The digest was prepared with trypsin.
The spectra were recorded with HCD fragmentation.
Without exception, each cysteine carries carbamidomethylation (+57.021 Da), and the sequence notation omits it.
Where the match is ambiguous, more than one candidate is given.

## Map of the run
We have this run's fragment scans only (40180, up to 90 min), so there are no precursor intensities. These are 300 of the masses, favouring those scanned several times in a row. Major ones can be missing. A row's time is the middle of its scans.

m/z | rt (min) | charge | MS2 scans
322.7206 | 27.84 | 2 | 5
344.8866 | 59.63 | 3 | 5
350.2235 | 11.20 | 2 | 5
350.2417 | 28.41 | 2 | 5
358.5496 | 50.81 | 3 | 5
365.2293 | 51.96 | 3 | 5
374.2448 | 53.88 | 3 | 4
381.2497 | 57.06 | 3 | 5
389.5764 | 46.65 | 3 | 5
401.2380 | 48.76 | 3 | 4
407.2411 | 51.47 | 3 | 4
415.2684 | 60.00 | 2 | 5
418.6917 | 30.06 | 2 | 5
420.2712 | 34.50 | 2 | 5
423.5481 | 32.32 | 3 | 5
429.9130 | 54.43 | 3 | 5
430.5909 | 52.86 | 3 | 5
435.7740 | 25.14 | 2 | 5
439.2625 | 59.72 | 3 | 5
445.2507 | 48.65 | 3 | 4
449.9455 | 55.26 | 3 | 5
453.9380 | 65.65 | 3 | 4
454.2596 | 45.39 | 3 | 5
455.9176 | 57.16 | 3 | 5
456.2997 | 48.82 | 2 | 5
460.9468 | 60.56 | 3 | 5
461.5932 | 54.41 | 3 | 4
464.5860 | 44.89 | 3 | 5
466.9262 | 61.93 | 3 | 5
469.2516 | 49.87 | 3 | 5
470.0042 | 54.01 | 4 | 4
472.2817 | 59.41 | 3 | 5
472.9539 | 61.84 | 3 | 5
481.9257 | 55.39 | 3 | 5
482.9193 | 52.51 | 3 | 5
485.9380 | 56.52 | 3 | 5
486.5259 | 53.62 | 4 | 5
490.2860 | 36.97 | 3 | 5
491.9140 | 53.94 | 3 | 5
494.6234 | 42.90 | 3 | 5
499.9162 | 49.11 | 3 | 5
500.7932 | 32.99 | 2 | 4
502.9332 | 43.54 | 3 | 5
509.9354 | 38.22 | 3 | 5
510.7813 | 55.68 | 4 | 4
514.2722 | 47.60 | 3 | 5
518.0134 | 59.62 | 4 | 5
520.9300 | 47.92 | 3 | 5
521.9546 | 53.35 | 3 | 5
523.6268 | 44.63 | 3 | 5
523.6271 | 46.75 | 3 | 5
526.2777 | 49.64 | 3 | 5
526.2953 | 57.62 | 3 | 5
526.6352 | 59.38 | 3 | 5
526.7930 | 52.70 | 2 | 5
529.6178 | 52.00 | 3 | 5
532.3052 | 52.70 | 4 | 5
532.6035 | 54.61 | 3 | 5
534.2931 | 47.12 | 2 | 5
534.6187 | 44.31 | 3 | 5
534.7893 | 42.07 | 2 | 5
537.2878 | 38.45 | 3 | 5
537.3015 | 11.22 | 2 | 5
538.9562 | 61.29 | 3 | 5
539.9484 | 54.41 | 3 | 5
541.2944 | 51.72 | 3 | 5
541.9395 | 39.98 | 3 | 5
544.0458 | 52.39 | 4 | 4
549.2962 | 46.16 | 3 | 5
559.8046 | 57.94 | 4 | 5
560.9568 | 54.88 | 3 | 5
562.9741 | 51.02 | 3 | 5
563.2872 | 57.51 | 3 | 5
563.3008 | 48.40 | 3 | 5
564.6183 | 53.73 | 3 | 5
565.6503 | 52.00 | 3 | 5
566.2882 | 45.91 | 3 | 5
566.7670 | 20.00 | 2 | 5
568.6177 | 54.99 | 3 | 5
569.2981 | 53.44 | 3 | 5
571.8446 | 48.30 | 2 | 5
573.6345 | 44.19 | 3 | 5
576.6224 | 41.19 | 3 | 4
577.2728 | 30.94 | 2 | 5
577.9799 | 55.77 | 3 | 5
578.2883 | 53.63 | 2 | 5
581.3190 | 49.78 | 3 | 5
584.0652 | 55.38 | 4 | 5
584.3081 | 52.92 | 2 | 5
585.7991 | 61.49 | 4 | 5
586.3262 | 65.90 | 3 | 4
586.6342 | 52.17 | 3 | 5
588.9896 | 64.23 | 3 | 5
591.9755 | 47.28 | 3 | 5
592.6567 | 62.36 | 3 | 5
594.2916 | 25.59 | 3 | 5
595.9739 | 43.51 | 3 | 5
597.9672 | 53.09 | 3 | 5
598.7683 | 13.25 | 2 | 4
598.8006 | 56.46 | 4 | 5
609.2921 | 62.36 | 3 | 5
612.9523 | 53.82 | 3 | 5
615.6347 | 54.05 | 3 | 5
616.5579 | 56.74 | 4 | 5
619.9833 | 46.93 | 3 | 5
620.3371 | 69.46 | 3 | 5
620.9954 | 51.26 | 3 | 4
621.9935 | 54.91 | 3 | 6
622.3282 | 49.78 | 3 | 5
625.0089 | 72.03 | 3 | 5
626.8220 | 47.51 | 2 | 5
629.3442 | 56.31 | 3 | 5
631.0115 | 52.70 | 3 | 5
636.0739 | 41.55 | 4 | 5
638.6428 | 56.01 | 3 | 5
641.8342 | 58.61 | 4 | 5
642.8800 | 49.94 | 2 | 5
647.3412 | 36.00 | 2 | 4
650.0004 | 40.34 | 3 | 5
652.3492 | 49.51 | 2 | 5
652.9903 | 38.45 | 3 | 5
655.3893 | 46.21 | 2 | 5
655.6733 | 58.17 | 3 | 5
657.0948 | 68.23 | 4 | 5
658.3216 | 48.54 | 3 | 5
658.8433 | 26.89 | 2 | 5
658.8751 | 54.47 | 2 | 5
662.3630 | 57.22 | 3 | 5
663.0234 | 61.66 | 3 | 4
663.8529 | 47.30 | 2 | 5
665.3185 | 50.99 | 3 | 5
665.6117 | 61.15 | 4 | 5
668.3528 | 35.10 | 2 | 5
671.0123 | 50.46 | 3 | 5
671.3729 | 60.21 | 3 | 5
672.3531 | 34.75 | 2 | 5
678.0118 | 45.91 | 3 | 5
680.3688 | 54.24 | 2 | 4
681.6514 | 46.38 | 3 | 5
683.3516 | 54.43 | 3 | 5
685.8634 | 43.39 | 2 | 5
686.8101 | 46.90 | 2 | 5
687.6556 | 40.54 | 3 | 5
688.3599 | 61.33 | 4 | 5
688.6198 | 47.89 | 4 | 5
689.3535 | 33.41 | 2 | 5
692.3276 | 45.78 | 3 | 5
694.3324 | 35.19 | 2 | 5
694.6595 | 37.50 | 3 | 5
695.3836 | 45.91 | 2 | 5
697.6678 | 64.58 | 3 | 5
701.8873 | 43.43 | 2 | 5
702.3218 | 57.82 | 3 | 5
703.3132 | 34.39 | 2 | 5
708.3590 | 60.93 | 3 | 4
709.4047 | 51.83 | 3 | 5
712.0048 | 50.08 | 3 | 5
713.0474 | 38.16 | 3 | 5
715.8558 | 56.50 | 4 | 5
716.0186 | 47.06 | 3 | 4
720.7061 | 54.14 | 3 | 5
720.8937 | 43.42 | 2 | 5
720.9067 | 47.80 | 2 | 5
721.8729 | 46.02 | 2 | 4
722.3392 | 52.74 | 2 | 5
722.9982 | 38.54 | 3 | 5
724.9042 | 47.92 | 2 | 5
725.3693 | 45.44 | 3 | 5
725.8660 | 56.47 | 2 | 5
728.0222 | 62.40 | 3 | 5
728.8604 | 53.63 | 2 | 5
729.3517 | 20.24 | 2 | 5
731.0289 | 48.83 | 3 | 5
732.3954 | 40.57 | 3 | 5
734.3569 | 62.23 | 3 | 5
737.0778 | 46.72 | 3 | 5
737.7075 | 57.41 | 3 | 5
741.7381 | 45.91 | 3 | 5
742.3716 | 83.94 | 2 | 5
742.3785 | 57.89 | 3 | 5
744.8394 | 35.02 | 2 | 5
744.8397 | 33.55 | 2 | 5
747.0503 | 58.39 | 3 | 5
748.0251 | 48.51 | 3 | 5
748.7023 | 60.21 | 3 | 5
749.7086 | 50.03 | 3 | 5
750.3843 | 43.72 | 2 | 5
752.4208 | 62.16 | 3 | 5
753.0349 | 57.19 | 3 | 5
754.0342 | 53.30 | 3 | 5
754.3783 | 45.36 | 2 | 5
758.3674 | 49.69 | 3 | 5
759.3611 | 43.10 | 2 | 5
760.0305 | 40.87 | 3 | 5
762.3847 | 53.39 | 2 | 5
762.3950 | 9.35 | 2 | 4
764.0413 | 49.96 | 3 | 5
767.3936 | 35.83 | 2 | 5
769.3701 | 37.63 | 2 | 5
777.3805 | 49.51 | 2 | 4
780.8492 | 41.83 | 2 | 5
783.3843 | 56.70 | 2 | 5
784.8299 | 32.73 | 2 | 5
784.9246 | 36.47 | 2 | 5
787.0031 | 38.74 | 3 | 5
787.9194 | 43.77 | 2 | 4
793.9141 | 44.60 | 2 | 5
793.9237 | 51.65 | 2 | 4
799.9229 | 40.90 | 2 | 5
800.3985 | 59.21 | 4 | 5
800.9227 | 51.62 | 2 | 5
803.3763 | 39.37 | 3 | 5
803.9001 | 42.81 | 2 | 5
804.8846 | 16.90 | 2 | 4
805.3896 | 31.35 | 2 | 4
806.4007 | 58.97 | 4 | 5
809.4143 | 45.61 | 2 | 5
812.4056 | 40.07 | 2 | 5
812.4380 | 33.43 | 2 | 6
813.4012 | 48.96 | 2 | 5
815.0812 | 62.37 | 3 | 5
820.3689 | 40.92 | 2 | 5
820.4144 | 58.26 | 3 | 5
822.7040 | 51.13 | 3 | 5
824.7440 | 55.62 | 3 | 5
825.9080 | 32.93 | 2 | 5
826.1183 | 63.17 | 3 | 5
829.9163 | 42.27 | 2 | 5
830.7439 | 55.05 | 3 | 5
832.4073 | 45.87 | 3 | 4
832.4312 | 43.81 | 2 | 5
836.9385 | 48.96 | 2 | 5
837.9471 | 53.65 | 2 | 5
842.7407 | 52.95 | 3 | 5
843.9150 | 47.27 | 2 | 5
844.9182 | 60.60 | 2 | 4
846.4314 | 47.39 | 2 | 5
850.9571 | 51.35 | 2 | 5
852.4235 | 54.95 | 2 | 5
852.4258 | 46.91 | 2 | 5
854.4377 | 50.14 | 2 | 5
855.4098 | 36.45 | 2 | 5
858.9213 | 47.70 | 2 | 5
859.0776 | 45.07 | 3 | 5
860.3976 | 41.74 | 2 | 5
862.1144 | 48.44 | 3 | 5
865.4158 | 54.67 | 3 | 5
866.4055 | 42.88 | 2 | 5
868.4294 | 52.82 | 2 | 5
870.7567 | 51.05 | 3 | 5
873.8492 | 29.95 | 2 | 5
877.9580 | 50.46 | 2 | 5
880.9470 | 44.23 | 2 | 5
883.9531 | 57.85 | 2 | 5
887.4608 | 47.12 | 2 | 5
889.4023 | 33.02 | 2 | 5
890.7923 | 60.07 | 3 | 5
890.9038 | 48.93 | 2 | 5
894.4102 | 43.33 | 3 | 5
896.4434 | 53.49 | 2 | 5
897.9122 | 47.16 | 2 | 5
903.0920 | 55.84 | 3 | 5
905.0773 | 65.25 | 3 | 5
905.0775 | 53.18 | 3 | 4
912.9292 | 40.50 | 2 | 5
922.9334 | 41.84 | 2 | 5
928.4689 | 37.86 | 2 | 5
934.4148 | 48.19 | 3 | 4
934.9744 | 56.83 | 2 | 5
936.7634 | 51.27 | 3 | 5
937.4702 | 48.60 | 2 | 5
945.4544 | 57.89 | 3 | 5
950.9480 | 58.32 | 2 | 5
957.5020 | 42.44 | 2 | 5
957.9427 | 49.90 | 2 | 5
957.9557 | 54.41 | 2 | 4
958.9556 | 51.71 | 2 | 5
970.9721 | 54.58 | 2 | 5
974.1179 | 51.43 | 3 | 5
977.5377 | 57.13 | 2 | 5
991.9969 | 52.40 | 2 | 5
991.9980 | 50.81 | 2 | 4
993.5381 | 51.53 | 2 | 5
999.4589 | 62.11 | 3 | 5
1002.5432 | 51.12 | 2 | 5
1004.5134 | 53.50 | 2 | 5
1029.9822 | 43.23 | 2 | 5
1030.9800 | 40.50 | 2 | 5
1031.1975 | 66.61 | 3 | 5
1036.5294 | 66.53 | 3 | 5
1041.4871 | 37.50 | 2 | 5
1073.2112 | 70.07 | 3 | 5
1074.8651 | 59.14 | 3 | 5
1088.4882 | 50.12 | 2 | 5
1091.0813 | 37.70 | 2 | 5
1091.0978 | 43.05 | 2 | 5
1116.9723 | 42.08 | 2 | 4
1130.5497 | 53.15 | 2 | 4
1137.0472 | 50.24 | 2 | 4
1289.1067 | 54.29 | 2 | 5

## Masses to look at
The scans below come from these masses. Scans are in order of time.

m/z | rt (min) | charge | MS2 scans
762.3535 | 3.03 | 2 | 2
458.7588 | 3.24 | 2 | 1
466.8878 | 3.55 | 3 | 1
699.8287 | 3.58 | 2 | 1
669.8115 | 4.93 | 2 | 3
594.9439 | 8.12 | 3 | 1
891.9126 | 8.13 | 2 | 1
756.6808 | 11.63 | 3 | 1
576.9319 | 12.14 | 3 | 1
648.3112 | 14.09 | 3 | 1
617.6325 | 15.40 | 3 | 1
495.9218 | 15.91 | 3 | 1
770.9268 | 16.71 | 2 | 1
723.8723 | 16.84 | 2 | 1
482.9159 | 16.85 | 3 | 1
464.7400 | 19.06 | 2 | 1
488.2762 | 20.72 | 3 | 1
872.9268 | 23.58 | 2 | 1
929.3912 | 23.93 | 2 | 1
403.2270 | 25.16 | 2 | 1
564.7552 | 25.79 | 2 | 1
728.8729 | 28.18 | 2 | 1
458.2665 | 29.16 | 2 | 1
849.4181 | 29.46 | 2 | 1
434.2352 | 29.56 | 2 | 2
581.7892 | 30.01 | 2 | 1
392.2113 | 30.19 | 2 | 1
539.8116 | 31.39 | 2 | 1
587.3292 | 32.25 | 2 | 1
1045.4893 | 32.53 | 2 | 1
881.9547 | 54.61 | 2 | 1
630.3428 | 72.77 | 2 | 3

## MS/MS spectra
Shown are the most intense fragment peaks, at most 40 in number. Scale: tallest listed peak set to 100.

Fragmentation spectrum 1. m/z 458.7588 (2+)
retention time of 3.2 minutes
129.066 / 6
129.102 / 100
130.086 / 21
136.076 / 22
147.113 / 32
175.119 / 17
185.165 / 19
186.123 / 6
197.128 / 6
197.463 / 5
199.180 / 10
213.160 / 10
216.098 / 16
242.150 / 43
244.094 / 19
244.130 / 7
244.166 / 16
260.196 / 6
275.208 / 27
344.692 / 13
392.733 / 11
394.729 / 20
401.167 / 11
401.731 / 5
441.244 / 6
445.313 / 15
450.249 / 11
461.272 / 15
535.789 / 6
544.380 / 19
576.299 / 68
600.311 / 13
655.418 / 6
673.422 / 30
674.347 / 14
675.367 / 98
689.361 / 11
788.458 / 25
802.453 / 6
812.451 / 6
Best hit: GAIVDADKK
ID confidence: 95%
Next best: none in contention
Assignments: 147.11 (y1+ +K), 275.21 (y2+ +K), 461.27 (y4+ +AD), 576.30 (y5+ +D), 675.37 (y6+ +V), 788.46 (y7+ +I), 394.73 (y7++), 129.07 (b2+ +GA), 242.15 (b3+ +I), 129.10 (y1-H2O+), 130.09 (y1-NH3+), 450.25 (parent-NH3++), 185.17 (internal-IV-CO), 213.16 (internal-IV), 244.13 (internal-DK), 401.17 (internal-VDAD)

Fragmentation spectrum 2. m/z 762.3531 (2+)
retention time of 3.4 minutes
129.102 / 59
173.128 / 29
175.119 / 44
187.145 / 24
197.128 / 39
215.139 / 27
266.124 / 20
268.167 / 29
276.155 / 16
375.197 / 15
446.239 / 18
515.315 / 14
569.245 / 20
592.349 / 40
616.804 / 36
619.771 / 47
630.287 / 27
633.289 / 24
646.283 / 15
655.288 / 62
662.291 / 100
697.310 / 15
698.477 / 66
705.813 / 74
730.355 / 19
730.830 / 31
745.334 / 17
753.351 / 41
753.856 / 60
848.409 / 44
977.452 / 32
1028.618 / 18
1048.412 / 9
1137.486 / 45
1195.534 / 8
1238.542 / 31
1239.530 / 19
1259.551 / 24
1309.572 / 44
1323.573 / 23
Best hit: ITATCESKEEAER
ID confidence: 99%
Next best: none in contention
Assignments: 175.12 (y1+ +R), 375.20 (y3+ +AE), 633.29 (y5+ +EE), 848.41 (y7+ +SK), 977.45 (y8+ +E), 1137.49 (y9+ +C), 569.25 (y9++), 1238.54 (y10+ +T), 619.77 (y10++), 1309.57 (y11+ +A), 655.29 (y11++), 705.81 (y12++ +T), 215.14 (b2+ +IT), 646.28 (y11-H2O++), 197.13 (b2-H2O+), 268.17 (b3-H2O+), 187.15 (a2+), 753.35 (parent-H2O++), 753.86 (parent-H2O++ isotope)

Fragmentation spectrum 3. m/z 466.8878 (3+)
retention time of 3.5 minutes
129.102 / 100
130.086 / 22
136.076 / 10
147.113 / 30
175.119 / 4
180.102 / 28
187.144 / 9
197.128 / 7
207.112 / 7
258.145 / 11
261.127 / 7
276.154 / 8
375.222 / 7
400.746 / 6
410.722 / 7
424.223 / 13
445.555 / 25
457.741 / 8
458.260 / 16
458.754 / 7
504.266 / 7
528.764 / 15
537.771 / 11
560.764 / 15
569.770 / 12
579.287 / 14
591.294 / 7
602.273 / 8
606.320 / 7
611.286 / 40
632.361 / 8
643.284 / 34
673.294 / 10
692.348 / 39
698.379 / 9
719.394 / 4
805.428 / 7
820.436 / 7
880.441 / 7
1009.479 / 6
Best hit: IM(+15.99)EETM(+15.99)KEVEK
ID confidence: 99%
Next best: none in contention
Assignments: 147.11 (y1+ +K), 276.15 (y2+ +E), 375.22 (y3+ +V), 504.27 (y4+ +E), 632.36 (y5+ +K), 880.44 (y7+ +TM(+15.99)), 1009.48 (y8+ +E), 569.77 (y9++ +E), 643.28 (y10++ +M(+15.99)), 261.13 (b2+ +IM(+15.99)), 129.10 (y1-H2O+), 130.09 (y1-NH3+), 258.15 (y2-H2O+), 537.77 (y9-CH4SO++), 560.76 (y9-H2O++), 611.29 (y10-CH4SO++), 197.13 (b2-CH4SO+), 445.56 (parent-CH4SO+++)

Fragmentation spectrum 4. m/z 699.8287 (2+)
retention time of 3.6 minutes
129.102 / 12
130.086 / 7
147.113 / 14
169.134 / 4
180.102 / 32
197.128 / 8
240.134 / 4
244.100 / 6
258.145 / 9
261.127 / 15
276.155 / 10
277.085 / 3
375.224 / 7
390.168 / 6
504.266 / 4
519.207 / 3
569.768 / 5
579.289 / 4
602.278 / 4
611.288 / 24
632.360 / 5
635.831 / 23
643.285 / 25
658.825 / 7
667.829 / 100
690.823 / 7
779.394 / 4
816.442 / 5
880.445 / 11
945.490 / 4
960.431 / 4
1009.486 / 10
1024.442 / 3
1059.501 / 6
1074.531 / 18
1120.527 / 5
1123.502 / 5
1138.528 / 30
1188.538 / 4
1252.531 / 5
Same neutral mass as scan 3, at another charge and at about the same time. Shared peaks include scan 3's y2+, y3+, y4+, y5+, y7+, y8+, y9++ and y10++.
Best hit: IM(+15.99)EETM(+15.99)KEVEK
ID confidence: 99%
Next best: none in contention
Assignments: 147.11 (y1+ +K), 276.16 (y2+ +E), 375.22 (y3+ +V), 504.27 (y4+ +E), 632.36 (y5+ +K), 779.39 (y6+ +M(+15.99)), 880.45 (y7+ +T), 1009.49 (y8+ +E), 1138.53 (y9+ +E), 569.77 (y9++), 643.29 (y10++ +M(+15.99)), 261.13 (b2+ +IM(+15.99)), 390.17 (b3+ +E), 519.21 (b4+ +E), 1123.50 (b9+), 1252.53 (b10+ +E), 129.10 (y1-H2O+), 130.09 (y1-NH3+), 258.15 (y2-H2O+), 816.44 (y7-CH4SO+), 945.49 (y8-CH4SO+), 1074.53 (y9-CH4SO+), 1120.53 (y9-H2O+), 611.29 (y10-CH4SO++), 197.13 (b2-CH4SO+), 960.43 (b8-CH4SO+), 1059.50 (b9-CH4SO+), 1188.54 (b10-CH4SO+), 667.83 (parent-CH4SO++), 690.82 (parent-H2O++), 277.09 (internal-M(+15.99)E)

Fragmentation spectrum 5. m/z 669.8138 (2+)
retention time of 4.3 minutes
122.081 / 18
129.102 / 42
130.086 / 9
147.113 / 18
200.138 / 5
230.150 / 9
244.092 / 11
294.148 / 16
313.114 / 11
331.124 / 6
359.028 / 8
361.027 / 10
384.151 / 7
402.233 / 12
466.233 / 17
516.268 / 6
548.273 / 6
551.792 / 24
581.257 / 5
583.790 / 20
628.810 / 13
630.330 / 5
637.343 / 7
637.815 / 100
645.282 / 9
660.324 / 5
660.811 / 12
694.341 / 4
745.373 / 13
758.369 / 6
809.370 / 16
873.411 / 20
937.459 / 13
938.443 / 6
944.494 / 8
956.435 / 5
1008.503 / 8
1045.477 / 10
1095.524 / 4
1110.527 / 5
Best hit: GDASAKDIDTAM(+15.99)K
ID confidence: 99%
Next best: none in contention
Assignments: 147.11 (y1+ +K), 294.15 (y2+ +M(+15.99)), 466.23 (y4+ +TA), 581.26 (y5+ +D), 694.34 (y6+ +I), 809.37 (y7+ +D), 937.46 (y8+ +K), 1008.50 (y9+ +A), 1095.52 (y10+ +S), 548.27 (y10++), 583.79 (y11++ +A), 244.09 (b3+ +GDA), 331.12 (b4+ +S), 645.28 (b7+ +AKD), 758.37 (b8+ +I), 1045.48 (b11+ +DTA), 129.10 (y1-H2O+), 130.09 (y1-NH3+), 230.15 (y2-CH4SO+), 402.23 (y4-CH4SO+), 745.37 (y7-CH4SO+), 516.27 (y10-CH4SO++), 551.79 (y11-CH4SO++), 313.11 (b4-H2O+), 384.15 (b5-H2O+), 956.44 (b10-H2O+), 637.82 (parent-CH4SO++), 660.81 (parent-H2O++), 200.14 (internal-AK)

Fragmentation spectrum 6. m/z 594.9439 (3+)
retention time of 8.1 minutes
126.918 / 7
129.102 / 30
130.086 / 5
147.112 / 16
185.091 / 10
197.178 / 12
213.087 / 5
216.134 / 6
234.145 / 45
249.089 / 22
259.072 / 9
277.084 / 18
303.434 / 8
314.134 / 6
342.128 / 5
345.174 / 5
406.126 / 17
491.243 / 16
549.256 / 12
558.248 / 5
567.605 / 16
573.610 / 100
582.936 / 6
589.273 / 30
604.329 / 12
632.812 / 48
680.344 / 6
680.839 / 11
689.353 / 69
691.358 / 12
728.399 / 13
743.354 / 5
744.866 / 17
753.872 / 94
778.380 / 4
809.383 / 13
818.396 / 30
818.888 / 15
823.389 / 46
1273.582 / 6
Best hit: M(+15.99)EELSRENSSIQESK
ID confidence: 99%
Next best: none in contention
Assignments: 147.11 (y1+ +K), 234.15 (y2+ +S), 491.24 (y4+ +QE), 604.33 (y5+ +I), 691.36 (y6+ +S), 778.38 (y7+ +S), 632.81 (y11++), 689.35 (y12++ +L), 753.87 (y13++ +E), 818.40 (y14++ +E), 277.08 (b2+ +M(+15.99)E), 406.13 (b3+ +E), 129.10 (y1-H2O+), 130.09 (y1-NH3+), 216.13 (y2-H2O+), 345.17 (y3-H2O+), 680.34 (y12-H2O++), 680.84 (y12-NH3++), 744.87 (y13-H2O++), 809.38 (y14-H2O++), 213.09 (b2-CH4SO+), 259.07 (b2-H2O+), 342.13 (b3-CH4SO+), 249.09 (a2+), 573.61 (parent-CH4SO+++), 589.27 (parent-NH3+++)

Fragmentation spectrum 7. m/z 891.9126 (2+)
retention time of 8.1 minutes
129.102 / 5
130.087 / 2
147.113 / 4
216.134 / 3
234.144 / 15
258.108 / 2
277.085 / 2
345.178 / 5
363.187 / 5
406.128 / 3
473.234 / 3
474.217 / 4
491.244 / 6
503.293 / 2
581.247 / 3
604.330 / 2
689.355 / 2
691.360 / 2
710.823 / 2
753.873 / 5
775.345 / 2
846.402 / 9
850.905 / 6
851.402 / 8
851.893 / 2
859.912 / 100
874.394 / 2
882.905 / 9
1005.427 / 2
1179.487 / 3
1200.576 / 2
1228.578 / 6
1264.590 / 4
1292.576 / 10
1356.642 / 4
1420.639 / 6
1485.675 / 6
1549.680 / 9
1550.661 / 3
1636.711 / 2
The same neutral mass as scan 6, at another charge and at about the same time. Shared peaks include scan 6's b3+, y1+, y2+, y4+, y5+, y6+, y12++ and y13++.
Best hit: M(+15.99)EELSRENSSIQESK
ID confidence: 99%
Next best: none in contention
Assignments: 147.11 (y1+ +K), 234.14 (y2+ +S), 363.19 (y3+ +E), 491.24 (y4+ +Q), 604.33 (y5+ +I), 691.36 (y6+ +S), 689.36 (y12++), 753.87 (y13++ +E), 277.09 (b2+ +M(+15.99)E), 406.13 (b3+ +E), 1005.43 (b8+), 1179.49 (b10+ +SS), 1292.58 (b11+ +I), 1420.64 (b12+ +Q), 710.82 (b12++), 1549.68 (b13+ +E), 775.35 (b13++), 1636.71 (b14+ +S), 129.10 (y1-H2O+), 130.09 (y1-NH3+), 216.13 (y2-H2O+), 345.18 (y3-H2O+), 473.23 (y4-H2O+), 474.22 (y4-NH3+), 581.25 (b10-H2O++), 1228.58 (b11-CH4SO+), 1356.64 (b12-CH4SO+), 1485.68 (b13-CH4SO+), 1264.59 (a11+), 859.91 (parent-CH4SO++), 882.91 (parent-H2O++), 258.11 (internal-QE)

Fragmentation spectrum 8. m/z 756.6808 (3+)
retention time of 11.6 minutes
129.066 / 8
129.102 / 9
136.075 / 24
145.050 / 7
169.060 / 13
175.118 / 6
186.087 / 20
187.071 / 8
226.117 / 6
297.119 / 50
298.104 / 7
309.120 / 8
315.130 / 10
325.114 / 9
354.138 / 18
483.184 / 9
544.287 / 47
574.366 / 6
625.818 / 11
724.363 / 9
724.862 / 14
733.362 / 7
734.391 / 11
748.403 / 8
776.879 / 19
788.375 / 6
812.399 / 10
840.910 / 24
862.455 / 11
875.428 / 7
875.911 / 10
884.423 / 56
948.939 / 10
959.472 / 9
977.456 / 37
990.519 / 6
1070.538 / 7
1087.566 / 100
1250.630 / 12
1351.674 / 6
Best hit: EGQGESGASNTYPQQCSALRK
ID confidence: 99%
Next best: none in contention
Assignments: 574.37 (y5+), 734.39 (y6+ +C), 862.46 (y7+ +Q), 990.52 (y8+ +Q), 1087.57 (y9+ +P), 544.29 (y9++), 1250.63 (y10+ +Y), 625.82 (y10++), 1351.67 (y11+ +T), 733.36 (y12++ +N), 776.88 (y13++ +S), 812.40 (y14++ +A), 840.91 (y15++ +G), 884.42 (y16++ +S), 948.94 (y17++ +E), 977.46 (y18++ +G), 187.07 (b2+ +EG), 315.13 (b3+ +Q), 129.10 (y1-H2O+), 1070.54 (y9-NH3+), 724.36 (y12-H2O++), 875.91 (y16-NH3++), 169.06 (b2-H2O+), 297.12 (b3-H2O+), 298.10 (b3-NH3+), 354.14 (b4-H2O+), 483.18 (b5-H2O+), 129.07 (internal-GA), 186.09 (internal-GQ), 226.12 (internal-PQ), 136.08 (Y immonium), 724.86 (y12-H2O++ isotope)

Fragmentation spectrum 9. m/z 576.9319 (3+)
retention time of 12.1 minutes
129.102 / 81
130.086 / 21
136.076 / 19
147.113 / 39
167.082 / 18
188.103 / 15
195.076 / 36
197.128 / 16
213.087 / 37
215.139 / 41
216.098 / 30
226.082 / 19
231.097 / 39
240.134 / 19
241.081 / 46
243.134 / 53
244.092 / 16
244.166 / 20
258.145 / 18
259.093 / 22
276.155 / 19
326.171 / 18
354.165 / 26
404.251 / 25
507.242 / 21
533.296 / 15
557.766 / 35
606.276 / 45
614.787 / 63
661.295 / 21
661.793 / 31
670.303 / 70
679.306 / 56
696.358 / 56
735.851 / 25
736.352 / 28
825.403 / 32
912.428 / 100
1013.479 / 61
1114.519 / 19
Best hit: EELENTTSEYEKEK
ID confidence: 99%
Next best: none in contention
Assignments: 147.11 (y1+ +K), 276.16 (y2+ +E), 404.25 (y3+ +K), 533.30 (y4+ +E), 696.36 (y5+ +Y), 825.40 (y6+ +E), 912.43 (y7+ +S), 1013.48 (y8+ +T), 507.24 (y8++), 1114.52 (y9+ +T), 557.77 (y9++), 614.79 (y10++ +N), 679.31 (y11++ +E), 735.85 (y12++ +L), 259.09 (b2+ +EE), 129.10 (y1-H2O+), 130.09 (y1-NH3+), 258.15 (y2-H2O+), 606.28 (y10-NH3++), 670.30 (y11-H2O++), 241.08 (b2-H2O+), 354.17 (b3-H2O+), 231.10 (a2+), 188.10 (internal-NT-CO), 215.14 (internal-EL-CO), 216.10 (internal-NT), 226.08 (internal-EN-H2O), 243.13 (internal-EL), 244.09 (internal-EN), 136.08 (Y immonium), 736.35 (y12++ isotope)

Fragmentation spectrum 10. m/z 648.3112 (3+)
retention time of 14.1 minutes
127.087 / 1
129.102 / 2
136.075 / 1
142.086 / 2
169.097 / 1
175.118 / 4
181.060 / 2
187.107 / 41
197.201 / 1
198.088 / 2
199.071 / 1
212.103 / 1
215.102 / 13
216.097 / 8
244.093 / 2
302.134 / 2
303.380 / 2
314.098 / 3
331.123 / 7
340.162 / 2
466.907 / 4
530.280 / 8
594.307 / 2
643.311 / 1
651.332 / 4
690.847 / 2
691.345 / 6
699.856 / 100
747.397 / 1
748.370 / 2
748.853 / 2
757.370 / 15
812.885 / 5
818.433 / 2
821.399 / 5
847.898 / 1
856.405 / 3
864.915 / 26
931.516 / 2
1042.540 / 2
Best hit: DVSQDPNQPNTSEISRR
ID confidence: 99%
Next best: none in contention
Assignments: 175.12 (y1+ +R), 530.28 (y9++), 594.31 (y10++ +Q), 651.33 (y11++ +N), 699.86 (y12++ +P), 757.37 (y13++ +D), 821.40 (y14++ +Q), 864.92 (y15++ +S), 215.10 (b2+ +DV), 302.13 (b3+ +S), 690.85 (y12-H2O++), 691.35 (y12-NH3++), 748.37 (y13-H2O++), 748.85 (y13-NH3++), 812.89 (y14-NH3++), 856.41 (y15-NH3++), 187.11 (a2+), 198.09 (internal-SQ-H2O), 212.10 (internal-PN), 216.10 (internal-SQ), 244.09 (internal-QD), 331.12 (internal-SQD), 340.16 (internal-PNQ)

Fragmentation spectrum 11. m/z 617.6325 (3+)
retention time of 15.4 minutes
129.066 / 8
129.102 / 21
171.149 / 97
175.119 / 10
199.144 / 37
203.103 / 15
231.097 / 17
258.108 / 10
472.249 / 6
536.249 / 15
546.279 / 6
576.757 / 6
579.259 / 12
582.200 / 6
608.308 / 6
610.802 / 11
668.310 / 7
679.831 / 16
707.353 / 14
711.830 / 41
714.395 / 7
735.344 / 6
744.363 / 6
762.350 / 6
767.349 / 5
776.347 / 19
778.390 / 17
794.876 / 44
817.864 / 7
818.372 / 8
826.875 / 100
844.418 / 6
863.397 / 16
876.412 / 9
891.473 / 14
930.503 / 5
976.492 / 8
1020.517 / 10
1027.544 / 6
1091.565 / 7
Best hit: VVTESDEAELAKQM(+15.99)ER
ID confidence: 99%
Next best: none in contention
Assignments: 175.12 (y1+ +R), 579.26 (y4+ +QM(+15.99)E), 707.35 (y5+ +K), 778.39 (y6+ +A), 891.47 (y7+ +L), 1020.52 (y8+ +E), 546.28 (y9++ +A), 610.80 (y10++ +E), 668.31 (y11++ +D), 711.83 (y12++ +S), 776.35 (y13++ +E), 826.88 (y14++ +T), 876.41 (y15++ +V), 199.14 (b2+ +VV), 714.40 (y6-CH4SO+), 679.83 (y12-CH4SO++), 767.35 (y13-H2O++), 794.88 (y14-CH4SO++), 817.86 (y14-H2O++), 818.37 (y14-NH3++), 844.42 (y15-CH4SO++), 171.15 (a2+), 203.10 (internal-TE-CO), 231.10 (internal-TE)

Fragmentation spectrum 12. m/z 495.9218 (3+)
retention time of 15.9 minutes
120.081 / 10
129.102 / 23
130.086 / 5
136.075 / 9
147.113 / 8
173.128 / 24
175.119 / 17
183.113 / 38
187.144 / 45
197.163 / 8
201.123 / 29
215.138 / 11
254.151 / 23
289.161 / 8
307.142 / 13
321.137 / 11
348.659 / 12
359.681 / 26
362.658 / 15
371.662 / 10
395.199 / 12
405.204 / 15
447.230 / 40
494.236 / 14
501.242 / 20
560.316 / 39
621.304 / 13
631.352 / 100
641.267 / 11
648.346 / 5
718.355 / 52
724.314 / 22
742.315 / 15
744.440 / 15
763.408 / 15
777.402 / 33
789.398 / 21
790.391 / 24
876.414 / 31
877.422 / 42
Best hit: IHENM(+15.99)TLALNSAR
ID confidence: 99%
Next best: none in contention
Assignments: 175.12 (y1+ +R), 447.23 (y4+ +NSA), 560.32 (y5+ +L), 631.35 (y6+ +A), 744.44 (y7+ +L), 494.24 (b4+), 641.27 (b5+ +M(+15.99)), 321.14 (b5++), 742.32 (b6+ +T), 371.66 (b6++), 724.31 (b6-H2O+), 362.66 (b6-H2O++)

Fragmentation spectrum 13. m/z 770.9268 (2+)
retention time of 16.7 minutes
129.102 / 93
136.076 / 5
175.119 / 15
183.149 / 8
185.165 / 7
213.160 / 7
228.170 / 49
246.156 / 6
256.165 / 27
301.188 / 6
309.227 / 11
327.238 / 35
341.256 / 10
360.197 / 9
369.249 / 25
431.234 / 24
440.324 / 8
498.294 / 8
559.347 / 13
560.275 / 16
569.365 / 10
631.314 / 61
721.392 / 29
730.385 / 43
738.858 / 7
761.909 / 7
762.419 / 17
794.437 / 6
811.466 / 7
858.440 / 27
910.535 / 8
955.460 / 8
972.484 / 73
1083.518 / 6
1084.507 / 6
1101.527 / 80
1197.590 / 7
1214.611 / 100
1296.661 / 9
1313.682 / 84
Best hit: VKVLENQVAEANAR
ID confidence: 99%
Next best: none in contention
Assignments: 175.12 (y1+ +R), 246.16 (y2+ +A), 360.20 (y3+ +N), 431.23 (y4+ +A), 560.28 (y5+ +E), 631.31 (y6+ +A), 730.39 (y7+ +V), 858.44 (y8+ +Q), 972.48 (y9+ +N), 1101.53 (y10+ +E), 1214.61 (y11+ +L), 1313.68 (y12+ +V), 721.39 (y13++ +K), 228.17 (b2+ +VK), 327.24 (b3+ +V), 440.32 (b4+ +L), 569.37 (b5+ +E), 811.47 (b7+ +NQ), 910.54 (b8+ +V), 955.46 (y9-NH3+), 1083.52 (y10-H2O+), 1084.51 (y10-NH3+), 1197.59 (y11-NH3+), 1296.66 (y12-NH3+), 309.23 (b3-H2O+), 794.44 (b7-NH3+), 762.42 (parent-NH3++), 185.17 (internal-VL-CO), 213.16 (internal-VL), 341.26 (internal-KVL)

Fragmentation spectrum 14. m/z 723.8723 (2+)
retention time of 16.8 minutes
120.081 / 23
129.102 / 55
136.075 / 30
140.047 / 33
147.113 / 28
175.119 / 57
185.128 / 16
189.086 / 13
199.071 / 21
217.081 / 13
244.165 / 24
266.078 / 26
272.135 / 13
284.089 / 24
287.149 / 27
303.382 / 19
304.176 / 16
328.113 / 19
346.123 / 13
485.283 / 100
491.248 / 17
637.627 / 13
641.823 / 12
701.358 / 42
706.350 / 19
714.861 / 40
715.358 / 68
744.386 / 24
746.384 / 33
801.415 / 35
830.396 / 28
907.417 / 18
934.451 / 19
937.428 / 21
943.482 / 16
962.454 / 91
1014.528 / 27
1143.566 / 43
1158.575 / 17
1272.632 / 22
Best hit: FREALESEPVNR
ID confidence: 99%
Next best: none in contention
Assignments: 175.12 (y1+ +R), 485.28 (y4+ +PVN), 701.36 (y6+ +SE), 830.40 (y7+ +E), 943.48 (y8+ +L), 1014.53 (y9+ +A), 1143.57 (y10+ +E), 304.18 (b2+ +FR), 746.38 (b6+), 962.45 (b8+ +SE), 1158.58 (b10+ +PV), 1272.63 (b11+ +N), 272.14 (y2-NH3+), 641.82 (y11-NH3++), 287.15 (b2-NH3+), 714.86 (parent-H2O++), 715.36 (parent-NH3++), 185.13 (internal-AL), 189.09 (internal-ES-CO), 199.07 (internal-ES-H2O), 217.08 (internal-ES), 328.11 (internal-ESE-H2O), 346.12 (internal-ESE), 120.08 (F immonium)

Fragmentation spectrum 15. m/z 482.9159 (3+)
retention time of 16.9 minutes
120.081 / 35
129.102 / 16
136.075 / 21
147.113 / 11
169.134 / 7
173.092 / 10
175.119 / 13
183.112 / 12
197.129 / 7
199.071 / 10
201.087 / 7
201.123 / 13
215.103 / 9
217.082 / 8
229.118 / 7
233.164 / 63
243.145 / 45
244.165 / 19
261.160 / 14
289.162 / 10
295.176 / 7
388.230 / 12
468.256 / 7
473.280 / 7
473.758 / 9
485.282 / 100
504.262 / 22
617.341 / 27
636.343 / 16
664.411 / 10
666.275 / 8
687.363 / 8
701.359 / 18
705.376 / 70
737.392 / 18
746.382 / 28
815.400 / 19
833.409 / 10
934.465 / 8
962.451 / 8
Same neutral mass as scan 14, in a different charge state and at about the same time. Shared peaks include scan 14's b6+, b8+, y1+, y4+ and y6+.
Best hit: FREALESEPVNR
ID confidence: 99%
Next best: none in contention
Assignments: 175.12 (y1+ +R), 289.16 (y2+ +N), 388.23 (y3+ +V), 485.28 (y4+ +P), 243.15 (y4++), 701.36 (y6+ +SE), 504.26 (b4+), 617.34 (b5+ +L), 746.38 (b6+ +E), 833.41 (b7+ +S), 962.45 (b8+ +E), 468.26 (y4-NH3+), 815.40 (b7-H2O+), 934.47 (a8+), 169.13 (internal-PV-CO), 173.09 (internal-EA-CO), 197.13 (internal-PV), 199.07 (internal-ES-H2O), 201.09 (internal-EA), 217.08 (internal-ES), 120.08 (F immonium)

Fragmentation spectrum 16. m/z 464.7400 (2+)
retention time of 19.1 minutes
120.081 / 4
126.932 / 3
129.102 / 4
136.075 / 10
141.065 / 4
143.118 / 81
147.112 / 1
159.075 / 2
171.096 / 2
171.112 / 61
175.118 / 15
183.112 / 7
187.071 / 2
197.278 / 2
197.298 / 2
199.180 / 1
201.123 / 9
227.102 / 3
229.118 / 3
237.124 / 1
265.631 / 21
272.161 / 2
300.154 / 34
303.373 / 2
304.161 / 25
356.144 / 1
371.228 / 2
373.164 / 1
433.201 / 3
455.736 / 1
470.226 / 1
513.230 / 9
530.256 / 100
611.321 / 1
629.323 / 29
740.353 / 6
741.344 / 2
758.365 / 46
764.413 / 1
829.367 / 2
Best hit: GLEVPEER
ID confidence: 98%
Next best: none in contention
Assignments: 175.12 (y1+ +R), 304.16 (y2+ +E), 433.20 (y3+ +E), 530.26 (y4+ +P), 265.63 (y4++), 629.32 (y5+ +V), 758.37 (y6+ +E), 171.11 (b2+ +GL), 300.15 (b3+ +E), 513.23 (y4-NH3+), 740.35 (y6-H2O+), 741.34 (y6-NH3+), 143.12 (a2+), 272.16 (a3+), 455.74 (parent-H2O++), 201.12 (internal-EV-CO), 227.10 (internal-PE), 229.12 (internal-EV), 356.14 (internal-PEE)

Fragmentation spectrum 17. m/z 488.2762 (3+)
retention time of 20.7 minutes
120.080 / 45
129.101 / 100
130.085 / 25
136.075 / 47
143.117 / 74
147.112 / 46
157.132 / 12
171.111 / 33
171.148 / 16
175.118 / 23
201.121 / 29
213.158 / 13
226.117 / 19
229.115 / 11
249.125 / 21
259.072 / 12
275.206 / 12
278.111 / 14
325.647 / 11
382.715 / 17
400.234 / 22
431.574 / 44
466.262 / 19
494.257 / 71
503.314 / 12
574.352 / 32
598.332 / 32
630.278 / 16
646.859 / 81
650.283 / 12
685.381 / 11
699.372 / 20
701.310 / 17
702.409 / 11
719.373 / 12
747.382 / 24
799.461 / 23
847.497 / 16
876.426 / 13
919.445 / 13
Best hit: AVPPEGLPQAEVKK
ID confidence: 90%
Next best: none in contention
Assignments: 147.11 (y1+ +K), 275.21 (y2+ +K), 503.31 (y4+ +EV), 574.35 (y5+ +A), 702.41 (y6+ +Q), 799.46 (y7+ +P), 400.23 (y7++), 598.33 (y11++), 646.86 (y12++ +P), 431.57 (y12+++), 171.11 (b2+ +AV), 494.26 (b5+ +PPE), 129.10 (y1-H2O+), 130.09 (y1-NH3+), 685.38 (y6-NH3+), 143.12 (a2+), 466.26 (a5+), 201.12 (internal-EV-CO), 226.12 (internal-PQ), 229.12 (internal-EV)

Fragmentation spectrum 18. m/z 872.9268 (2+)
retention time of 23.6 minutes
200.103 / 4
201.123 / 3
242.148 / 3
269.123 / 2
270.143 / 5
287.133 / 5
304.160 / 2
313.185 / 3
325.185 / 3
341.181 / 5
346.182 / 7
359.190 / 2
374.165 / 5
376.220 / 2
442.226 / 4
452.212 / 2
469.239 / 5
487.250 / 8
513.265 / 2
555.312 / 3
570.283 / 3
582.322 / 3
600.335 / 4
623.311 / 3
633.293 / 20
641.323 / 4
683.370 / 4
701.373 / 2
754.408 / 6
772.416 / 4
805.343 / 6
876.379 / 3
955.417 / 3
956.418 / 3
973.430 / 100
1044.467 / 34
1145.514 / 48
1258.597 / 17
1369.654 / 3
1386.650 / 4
Best hit: LSSAQLTAPAGDGTEGGGR
ID confidence: 99%
Next best: none in contention
Assignments: 346.18 (y4+), 633.29 (y7+ +GTE), 805.34 (y9+ +GD), 876.38 (y10+ +A), 973.43 (y11+ +P), 1044.47 (y12+ +A), 1145.51 (y13+ +T), 1258.60 (y14+ +L), 1386.65 (y15+ +Q), 201.12 (b2+ +LS), 359.19 (b4+ +SA), 487.25 (b5+ +Q), 600.34 (b6+ +L), 701.37 (b7+ +T), 772.42 (b8+ +A), 955.42 (y11-H2O+), 270.14 (b3-H2O+), 341.18 (b4-H2O+), 469.24 (b5-H2O+), 582.32 (b6-H2O+), 683.37 (b7-H2O+), 754.41 (b8-H2O+), 200.10 (internal-AQ), 242.15 (internal-QL), 269.12 (internal-SAQ-H2O), 287.13 (internal-SAQ), 313.19 (internal-AQL), 374.17 (internal-SSAQ), 956.42 (y11-H2O+ isotope)

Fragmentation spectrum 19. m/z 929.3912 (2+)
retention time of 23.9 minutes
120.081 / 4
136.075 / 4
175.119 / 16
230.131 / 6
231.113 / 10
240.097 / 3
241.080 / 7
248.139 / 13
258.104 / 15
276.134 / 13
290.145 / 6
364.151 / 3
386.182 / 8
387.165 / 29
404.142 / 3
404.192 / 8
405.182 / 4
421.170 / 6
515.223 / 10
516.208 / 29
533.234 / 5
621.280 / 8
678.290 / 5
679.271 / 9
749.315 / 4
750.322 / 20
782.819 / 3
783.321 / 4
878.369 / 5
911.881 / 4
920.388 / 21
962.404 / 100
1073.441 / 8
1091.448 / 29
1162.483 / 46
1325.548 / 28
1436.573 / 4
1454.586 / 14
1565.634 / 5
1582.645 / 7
Best hit: QFQEYAEPDETTEDR
ID confidence: 99%
Next best: none in contention
Assignments: 175.12 (y1+ +R), 290.15 (y2+ +D), 621.28 (y5+ +TTE), 750.32 (y6+ +E), 962.40 (y8+ +PD), 1091.45 (y9+ +E), 1162.48 (y10+ +A), 1325.55 (y11+ +Y), 1454.59 (y12+ +E), 1582.65 (y13+ +Q), 276.13 (b2+ +QF), 404.19 (b3+ +Q), 533.23 (b4+ +E), 1073.44 (y9-H2O+), 1436.57 (y12-H2O+), 1565.63 (y13-NH3+), 782.82 (y13-H2O++), 783.32 (y13-NH3++), 386.18 (b3-H2O+), 387.17 (b3-NH3+), 515.22 (b4-H2O+), 516.21 (b4-NH3+), 678.29 (b5-H2O+), 679.27 (b5-NH3+), 878.37 (b7-H2O+), 248.14 (a2+), 920.39 (parent-H2O++), 364.15 (internal-EYA), 421.17 (internal-QEY), 120.08 (F immonium), 136.08 (Y immonium)

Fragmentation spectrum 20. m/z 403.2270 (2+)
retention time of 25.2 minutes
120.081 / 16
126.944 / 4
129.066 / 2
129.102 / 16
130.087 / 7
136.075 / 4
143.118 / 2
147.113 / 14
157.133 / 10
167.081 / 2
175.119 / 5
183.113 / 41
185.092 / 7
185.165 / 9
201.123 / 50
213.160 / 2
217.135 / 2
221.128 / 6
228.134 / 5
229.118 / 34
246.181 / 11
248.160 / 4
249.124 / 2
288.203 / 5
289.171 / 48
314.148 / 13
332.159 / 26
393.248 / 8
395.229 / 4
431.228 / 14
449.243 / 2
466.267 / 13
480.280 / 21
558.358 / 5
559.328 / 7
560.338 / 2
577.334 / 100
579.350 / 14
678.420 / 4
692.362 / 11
Best hit: LDPSFVK
ID confidence: 99%
Next best: none in contention
Assignments: 147.11 (y1+ +K), 246.18 (y2+ +V), 393.25 (y3+ +F), 480.28 (y4+ +S), 577.33 (y5+ +P), 289.17 (y5++), 692.36 (y6+ +D), 229.12 (b2+ +LD), 129.10 (y1-H2O+), 130.09 (y1-NH3+), 559.33 (y5-H2O+), 201.12 (a2+), 167.08 (internal-PS-H2O), 185.09 (internal-PS), 314.15 (internal-PSF-H2O), 332.16 (internal-PSF), 431.23 (internal-PSFV), 120.08 (F immonium)

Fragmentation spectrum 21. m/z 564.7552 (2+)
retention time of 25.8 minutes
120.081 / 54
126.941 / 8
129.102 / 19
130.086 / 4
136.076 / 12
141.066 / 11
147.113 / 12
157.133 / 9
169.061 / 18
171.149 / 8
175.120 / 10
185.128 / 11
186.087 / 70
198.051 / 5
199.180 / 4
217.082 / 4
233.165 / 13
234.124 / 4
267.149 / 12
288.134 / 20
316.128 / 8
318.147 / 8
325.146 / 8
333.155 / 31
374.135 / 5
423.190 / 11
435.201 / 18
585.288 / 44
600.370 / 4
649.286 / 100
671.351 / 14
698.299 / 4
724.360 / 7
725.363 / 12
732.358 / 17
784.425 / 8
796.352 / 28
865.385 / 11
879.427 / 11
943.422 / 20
Best hit: ANFFPEM(+15.99)EK
ID confidence: 90%
Next best: none in contention
Assignments: 147.11 (y1+ +K), 423.19 (y3+ +M(+15.99)E), 649.29 (y5+ +PE), 325.15 (y5++), 796.35 (y6+ +F), 943.42 (y7+ +F), 186.09 (b2+ +AN), 333.16 (b3+ +F), 129.10 (y1-H2O+), 130.09 (y1-NH3+), 585.29 (y5-CH4SO+), 732.36 (y6-CH4SO+), 879.43 (y7-CH4SO+), 169.06 (b2-NH3+), 316.13 (b3-NH3+), 374.14 (internal-PEM(+15.99)), 120.08 (F immonium)

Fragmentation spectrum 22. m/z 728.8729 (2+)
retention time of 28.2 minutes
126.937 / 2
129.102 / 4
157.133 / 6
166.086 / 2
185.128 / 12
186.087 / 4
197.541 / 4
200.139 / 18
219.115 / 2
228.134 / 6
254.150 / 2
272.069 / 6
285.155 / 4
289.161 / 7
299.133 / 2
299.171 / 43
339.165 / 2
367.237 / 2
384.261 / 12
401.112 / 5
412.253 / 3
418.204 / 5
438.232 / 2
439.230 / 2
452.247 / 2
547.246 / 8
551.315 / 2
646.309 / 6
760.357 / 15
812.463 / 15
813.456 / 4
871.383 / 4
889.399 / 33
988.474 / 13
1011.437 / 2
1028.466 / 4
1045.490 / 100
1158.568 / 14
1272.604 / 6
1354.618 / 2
Best hit: LANIGVENVEENR
ID confidence: 99%
Next best: none in contention
Assignments: 289.16 (y2+ +NR), 418.20 (y3+ +E), 547.25 (y4+ +E), 646.31 (y5+ +V), 760.36 (y6+ +N), 889.40 (y7+ +E), 988.47 (y8+ +V), 1045.49 (y9+ +G), 1158.57 (y10+ +I), 1272.60 (y11+ +N), 185.13 (b2+ +LA), 299.17 (b3+ +N), 412.25 (b4+ +I), 871.38 (y7-H2O+), 1028.47 (y9-NH3+), 452.25 (b5-NH3+), 551.32 (b6-NH3+), 157.13 (a2+), 384.26 (a4+), 186.09 (internal-AN), 200.14 (internal-NI-CO), 228.13 (internal-NI), 285.16 (internal-NIG)

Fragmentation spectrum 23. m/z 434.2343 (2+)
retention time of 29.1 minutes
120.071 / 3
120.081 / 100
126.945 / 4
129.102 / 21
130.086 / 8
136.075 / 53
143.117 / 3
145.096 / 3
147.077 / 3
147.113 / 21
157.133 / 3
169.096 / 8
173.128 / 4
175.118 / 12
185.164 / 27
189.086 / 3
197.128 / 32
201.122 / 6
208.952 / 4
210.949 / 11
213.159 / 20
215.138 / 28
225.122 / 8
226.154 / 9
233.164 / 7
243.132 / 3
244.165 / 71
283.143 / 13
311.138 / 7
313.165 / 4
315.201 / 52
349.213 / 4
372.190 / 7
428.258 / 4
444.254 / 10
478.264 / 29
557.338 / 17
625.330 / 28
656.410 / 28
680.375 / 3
Best hit: ELFYAPK
ID confidence: 90%
Next best: none in contention
Assignments: 147.11 (y1+ +K), 244.17 (y2+ +P), 315.20 (y3+ +A), 478.26 (y4+ +Y), 625.33 (y5+ +F), 313.17 (y5++), 243.13 (b2+ +EL), 129.10 (y1-H2O+), 130.09 (y1-NH3+), 226.15 (y2-H2O+), 225.12 (b2-H2O+), 372.19 (b3-H2O+), 215.14 (a2+), 169.10 (internal-AP), 283.14 (internal-FY-CO), 311.14 (internal-FY), 120.08 (F immonium), 136.08 (Y immonium)

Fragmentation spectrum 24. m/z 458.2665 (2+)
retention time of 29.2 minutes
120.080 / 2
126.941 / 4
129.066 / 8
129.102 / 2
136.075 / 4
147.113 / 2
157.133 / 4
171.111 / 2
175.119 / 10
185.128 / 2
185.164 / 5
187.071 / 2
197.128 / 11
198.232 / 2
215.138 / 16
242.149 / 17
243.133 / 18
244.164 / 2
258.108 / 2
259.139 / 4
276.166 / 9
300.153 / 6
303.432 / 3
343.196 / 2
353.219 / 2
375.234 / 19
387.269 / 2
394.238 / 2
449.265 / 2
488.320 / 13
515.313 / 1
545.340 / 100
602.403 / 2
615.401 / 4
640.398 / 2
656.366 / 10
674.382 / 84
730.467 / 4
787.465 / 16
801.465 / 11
Best hit: GALEGLVTR
ID confidence: 99%
Next best: none in contention
Assignments: 175.12 (y1+ +R), 276.17 (y2+ +T), 375.23 (y3+ +V), 488.32 (y4+ +L), 545.34 (y5+ +G), 674.38 (y6+ +E), 787.47 (y7+ +L), 394.24 (y7++), 129.07 (b2+ +GA), 242.15 (b3+ +L), 259.14 (y2-NH3+), 656.37 (y6-H2O+), 449.27 (parent-H2O++), 157.13 (internal-AL-CO), 171.11 (internal-GL), 185.13 (internal-AL), 187.07 (internal-EG), 215.14 (internal-LE-CO), 243.13 (internal-LE), 300.15 (internal-LEG)

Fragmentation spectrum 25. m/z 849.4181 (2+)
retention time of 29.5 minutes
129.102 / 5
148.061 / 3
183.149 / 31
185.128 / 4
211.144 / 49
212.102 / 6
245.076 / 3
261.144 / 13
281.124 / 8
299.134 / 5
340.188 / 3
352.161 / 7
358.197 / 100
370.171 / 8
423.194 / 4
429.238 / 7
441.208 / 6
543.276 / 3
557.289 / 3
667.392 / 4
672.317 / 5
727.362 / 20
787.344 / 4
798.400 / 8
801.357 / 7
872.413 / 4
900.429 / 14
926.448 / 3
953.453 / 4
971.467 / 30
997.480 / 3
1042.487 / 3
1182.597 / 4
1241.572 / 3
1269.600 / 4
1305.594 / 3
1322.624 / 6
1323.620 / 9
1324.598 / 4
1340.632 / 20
Best hit: LAEDKDEVAPNSAPLE
ID confidence: 99%
Next best: none in contention
Assignments: 148.06 (y1+ +E), 261.14 (y2+ +L), 358.20 (y3+ +P), 429.24 (y4+ +A), 727.36 (y7+ +PNS), 798.40 (y8+ +A), 185.13 (b2+ +LA), 557.29 (b5+ +EDK), 672.32 (b6+ +D), 801.36 (b7+ +E), 900.43 (b8+ +V), 971.47 (b9+ +A), 1269.60 (b12+ +PNS), 1340.63 (b13+ +A), 340.19 (y3-H2O+), 953.45 (b9-H2O+), 1322.62 (b13-H2O+), 183.15 (internal-PL-CO), 211.14 (internal-PL), 212.10 (internal-PN), 245.08 (internal-ED), 281.12 (internal-PNS-H2O), 299.13 (internal-PNS), 370.17 (internal-APNS), 1323.62 (b13-H2O+ isotope)

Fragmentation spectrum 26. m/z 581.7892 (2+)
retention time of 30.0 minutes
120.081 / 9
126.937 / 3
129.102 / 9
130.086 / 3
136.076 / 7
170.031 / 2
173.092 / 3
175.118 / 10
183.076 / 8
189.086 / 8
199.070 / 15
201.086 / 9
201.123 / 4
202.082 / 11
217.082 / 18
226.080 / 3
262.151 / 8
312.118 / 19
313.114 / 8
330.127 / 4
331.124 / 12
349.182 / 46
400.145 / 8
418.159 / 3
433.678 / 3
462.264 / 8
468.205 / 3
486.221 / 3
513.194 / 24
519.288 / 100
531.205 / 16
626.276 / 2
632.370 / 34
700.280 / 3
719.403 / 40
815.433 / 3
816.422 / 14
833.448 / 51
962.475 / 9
Best hit: (+42.01)-ASENSIGISSR
ID confidence: 99%
Next best: none in contention
Assignments: 175.12 (y1+ +R), 262.15 (y2+ +S), 349.18 (y3+ +S), 462.26 (y4+ +I), 519.29 (y5+ +G), 632.37 (y6+ +I), 719.40 (y7+ +S), 833.45 (y8+ +N), 962.48 (y9+ +E), 201.09 (b2+ +(+42.01)-AS), 330.13 (b3+ +E), 531.21 (b5+ +NS), 815.43 (y8-H2O+), 816.42 (y8-NH3+), 183.08 (b2-H2O+), 312.12 (b3-H2O+), 513.19 (b5-H2O+), 626.28 (b6-H2O+), 173.09 (a2+), 189.09 (internal-SE-CO), 199.07 (internal-SE-H2O), 201.12 (internal-SI), 202.08 (internal-NS), 217.08 (internal-SE), 313.11 (internal-SEN-H2O), 331.12 (internal-SEN), 418.16 (internal-SENS)

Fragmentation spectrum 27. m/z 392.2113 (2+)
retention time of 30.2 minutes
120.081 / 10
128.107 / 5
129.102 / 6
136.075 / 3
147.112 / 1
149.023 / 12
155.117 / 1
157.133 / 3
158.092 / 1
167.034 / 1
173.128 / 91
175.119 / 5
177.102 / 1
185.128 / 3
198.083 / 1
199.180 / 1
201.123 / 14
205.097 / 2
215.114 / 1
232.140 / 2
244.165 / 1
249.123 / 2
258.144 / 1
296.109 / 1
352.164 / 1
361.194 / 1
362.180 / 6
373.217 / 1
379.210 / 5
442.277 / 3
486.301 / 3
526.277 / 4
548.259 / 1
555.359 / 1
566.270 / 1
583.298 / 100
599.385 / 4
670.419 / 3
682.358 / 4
Best hit: TVGFFGR
ID confidence: 99%
Next best: none in contention
Assignments: 175.12 (y1+ +R), 232.14 (y2+ +G), 379.21 (y3+ +F), 526.28 (y4+ +F), 583.30 (y5+ +G), 201.12 (b2+ +TV), 258.14 (b3+ +G), 158.09 (y1-NH3+), 215.11 (y2-NH3+), 362.18 (y3-NH3+), 566.27 (y5-NH3+), 173.13 (a2+), 177.10 (internal-GF-CO), 205.10 (internal-GF), 352.16 (internal-GFF), 120.08 (F immonium)

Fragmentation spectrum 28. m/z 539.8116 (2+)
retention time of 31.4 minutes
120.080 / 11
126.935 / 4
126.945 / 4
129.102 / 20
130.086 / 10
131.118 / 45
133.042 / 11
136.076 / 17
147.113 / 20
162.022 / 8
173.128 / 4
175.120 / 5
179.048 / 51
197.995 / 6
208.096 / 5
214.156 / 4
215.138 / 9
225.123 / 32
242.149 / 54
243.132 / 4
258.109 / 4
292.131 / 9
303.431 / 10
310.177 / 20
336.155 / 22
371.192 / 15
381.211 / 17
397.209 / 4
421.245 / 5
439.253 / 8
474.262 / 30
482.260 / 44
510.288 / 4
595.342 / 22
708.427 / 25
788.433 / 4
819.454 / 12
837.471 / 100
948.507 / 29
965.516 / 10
Best hit: LQELITAYK
ID confidence: 99%
Next best: none in contention
Assignments: 147.11 (y1+ +K), 310.18 (y2+ +Y), 381.21 (y3+ +A), 482.26 (y4+ +T), 595.34 (y5+ +I), 708.43 (y6+ +L), 837.47 (y7+ +E), 965.52 (y8+ +Q), 242.15 (b2+ +LQ), 371.19 (b3+ +E), 129.10 (y1-H2O+), 130.09 (y1-NH3+), 819.45 (y7-H2O+), 948.51 (y8-NH3+), 474.26 (y8-H2O++), 225.12 (b2-NH3+), 214.16 (a2+), 215.14 (internal-IT), 243.13 (internal-EL), 258.11 (internal-QE), 336.16 (internal-TAY), 136.08 (Y immonium)

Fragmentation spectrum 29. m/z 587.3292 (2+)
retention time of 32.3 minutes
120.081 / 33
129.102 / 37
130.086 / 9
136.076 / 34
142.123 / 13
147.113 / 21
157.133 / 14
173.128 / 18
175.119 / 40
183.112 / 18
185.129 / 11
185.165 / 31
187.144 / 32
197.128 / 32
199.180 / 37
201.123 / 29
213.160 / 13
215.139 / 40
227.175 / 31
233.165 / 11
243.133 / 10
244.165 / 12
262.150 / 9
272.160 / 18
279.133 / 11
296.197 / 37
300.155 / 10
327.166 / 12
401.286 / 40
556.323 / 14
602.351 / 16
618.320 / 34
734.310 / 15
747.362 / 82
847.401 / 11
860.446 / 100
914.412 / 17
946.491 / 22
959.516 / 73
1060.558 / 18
Best hit: LTVIENELSR
ID confidence: 99%
Next best: none in contention
Assignments: 175.12 (y1+ +R), 262.15 (y2+ +S), 618.32 (y5+ +NEL), 747.36 (y6+ +E), 860.45 (y7+ +I), 959.52 (y8+ +V), 1060.56 (y9+ +T), 215.14 (b2+ +LT), 197.13 (b2-H2O+), 296.20 (b3-H2O+), 187.14 (a2+), 173.13 (internal-TV-CO), 183.11 (internal-TV-H2O), 185.17 (internal-VI-CO), 201.12 (internal-TV), 213.16 (internal-VI), 243.13 (internal-IE)

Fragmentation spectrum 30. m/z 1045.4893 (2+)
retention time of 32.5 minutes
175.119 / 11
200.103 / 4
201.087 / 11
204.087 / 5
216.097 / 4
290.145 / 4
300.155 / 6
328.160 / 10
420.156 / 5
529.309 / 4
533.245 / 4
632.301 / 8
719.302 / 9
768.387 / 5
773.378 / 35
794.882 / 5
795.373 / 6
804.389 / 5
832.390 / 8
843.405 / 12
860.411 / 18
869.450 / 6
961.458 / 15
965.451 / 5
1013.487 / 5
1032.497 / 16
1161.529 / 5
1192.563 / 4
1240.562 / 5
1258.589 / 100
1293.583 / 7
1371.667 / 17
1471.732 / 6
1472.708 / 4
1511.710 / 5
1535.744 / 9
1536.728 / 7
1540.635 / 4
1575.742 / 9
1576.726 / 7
Best hit: AEVSQGM(+15.99)LPEATSPGSLEDR
ID confidence: 99%
Next best: none in contention
Assignments: 175.12 (y1+ +R), 290.15 (y2+ +D), 773.38 (y7+), 860.41 (y8+ +S), 961.46 (y9+ +T), 1032.50 (y10+ +A), 1161.53 (y11+ +E), 1258.59 (y12+ +P), 1371.67 (y13+ +L), 1575.74 (y15+ +GM(+15.99)), 201.09 (b2+ +AE), 300.16 (b3+ +V), 719.30 (b7+), 832.39 (b8+ +L), 768.39 (b8-CH4SO+), 804.39 (a8+), 1013.49 (parent-CH4SO++), 216.10 (internal-SQ), 420.16 (internal-SQGM(+15.99))

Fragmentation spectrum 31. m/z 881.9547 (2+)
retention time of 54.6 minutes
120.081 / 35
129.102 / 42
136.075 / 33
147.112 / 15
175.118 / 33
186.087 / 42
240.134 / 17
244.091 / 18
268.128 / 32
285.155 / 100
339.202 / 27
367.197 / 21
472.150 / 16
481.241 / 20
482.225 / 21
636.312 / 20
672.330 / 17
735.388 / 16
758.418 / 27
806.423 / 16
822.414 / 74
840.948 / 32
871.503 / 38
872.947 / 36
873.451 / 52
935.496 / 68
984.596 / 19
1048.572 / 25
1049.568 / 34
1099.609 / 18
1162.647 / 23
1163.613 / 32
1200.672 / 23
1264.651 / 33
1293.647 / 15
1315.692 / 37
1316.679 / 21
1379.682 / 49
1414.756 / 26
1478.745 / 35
Best hit: QGVVDTDILSVM(+15.99)NSIR
ID confidence: 99%
Next best: none in contention
Assignments: 175.12 (y1+ +R), 636.31 (y5+), 735.39 (y6+ +V), 822.41 (y7+ +S), 935.50 (y8+ +L), 1048.57 (y9+ +I), 1163.61 (y10+ +D), 1264.65 (y11+ +T), 1379.68 (y12+ +D), 1478.75 (y13+ +V), 186.09 (b2+ +QG), 285.16 (b3+ +V), 758.42 (y7-CH4SO+), 871.50 (y8-CH4SO+), 1099.61 (y10-CH4SO+), 1414.76 (y13-CH4SO+), 268.13 (b3-NH3+), 367.20 (b4-NH3+), 481.24 (b5-H2O+), 482.23 (b5-NH3+), 872.95 (parent-H2O++), 873.45 (parent-H2O++ isotope)

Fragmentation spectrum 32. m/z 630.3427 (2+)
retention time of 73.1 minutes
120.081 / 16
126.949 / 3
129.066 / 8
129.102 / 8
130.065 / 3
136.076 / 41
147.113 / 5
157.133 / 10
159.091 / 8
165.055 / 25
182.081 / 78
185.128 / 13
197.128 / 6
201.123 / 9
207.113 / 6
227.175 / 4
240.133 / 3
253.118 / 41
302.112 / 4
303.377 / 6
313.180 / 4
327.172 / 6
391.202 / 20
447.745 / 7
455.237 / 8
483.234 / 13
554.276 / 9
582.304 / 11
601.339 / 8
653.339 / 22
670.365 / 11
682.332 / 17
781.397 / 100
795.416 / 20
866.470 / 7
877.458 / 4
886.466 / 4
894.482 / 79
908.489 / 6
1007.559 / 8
Best hit: no reliable match

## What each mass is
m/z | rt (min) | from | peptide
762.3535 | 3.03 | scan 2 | ITATCESKEEAER
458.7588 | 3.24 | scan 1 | GAIVDADKK
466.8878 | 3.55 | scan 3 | IM(+15.99)EETM(+15.99)KEVEK
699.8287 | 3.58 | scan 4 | IM(+15.99)EETM(+15.99)KEVEK
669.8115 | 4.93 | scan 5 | GDASAKDIDTAM(+15.99)K
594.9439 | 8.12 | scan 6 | M(+15.99)EELSRENSSIQESK
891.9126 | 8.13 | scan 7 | M(+15.99)EELSRENSSIQESK
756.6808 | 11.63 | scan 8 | EGQGESGASNTYPQQCSALRK
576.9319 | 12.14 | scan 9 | EELENTTSEYEKEK
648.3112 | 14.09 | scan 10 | DVSQDPNQPNTSEISRR
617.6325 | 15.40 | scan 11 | VVTESDEAELAKQM(+15.99)ER
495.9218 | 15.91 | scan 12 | IHENM(+15.99)TLALNSAR
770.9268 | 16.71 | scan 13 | VKVLENQVAEANAR
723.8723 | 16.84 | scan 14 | FREALESEPVNR
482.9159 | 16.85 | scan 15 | FREALESEPVNR
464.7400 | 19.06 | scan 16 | GLEVPEER
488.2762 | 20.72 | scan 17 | AVPPEGLPQAEVKK
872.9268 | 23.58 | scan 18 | LSSAQLTAPAGDGTEGGGR
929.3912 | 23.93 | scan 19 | QFQEYAEPDETTEDR
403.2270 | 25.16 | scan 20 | LDPSFVK
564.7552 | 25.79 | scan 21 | ANFFPEM(+15.99)EK
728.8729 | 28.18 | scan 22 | LANIGVENVEENR
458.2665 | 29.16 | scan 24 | GALEGLVTR
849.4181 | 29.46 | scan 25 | LAEDKDEVAPNSAPLE
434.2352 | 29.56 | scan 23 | ELFYAPK
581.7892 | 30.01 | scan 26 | (+42.01)-ASENSIGISSR
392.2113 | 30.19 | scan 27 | TVGFFGR
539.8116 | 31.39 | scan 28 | LQELITAYK
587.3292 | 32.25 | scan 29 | LTVIENELSR
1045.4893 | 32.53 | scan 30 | AEVSQGM(+15.99)LPEATSPGSLEDR
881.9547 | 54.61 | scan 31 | QGVVDTDILSVM(+15.99)NSIR
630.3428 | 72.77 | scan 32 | unassigned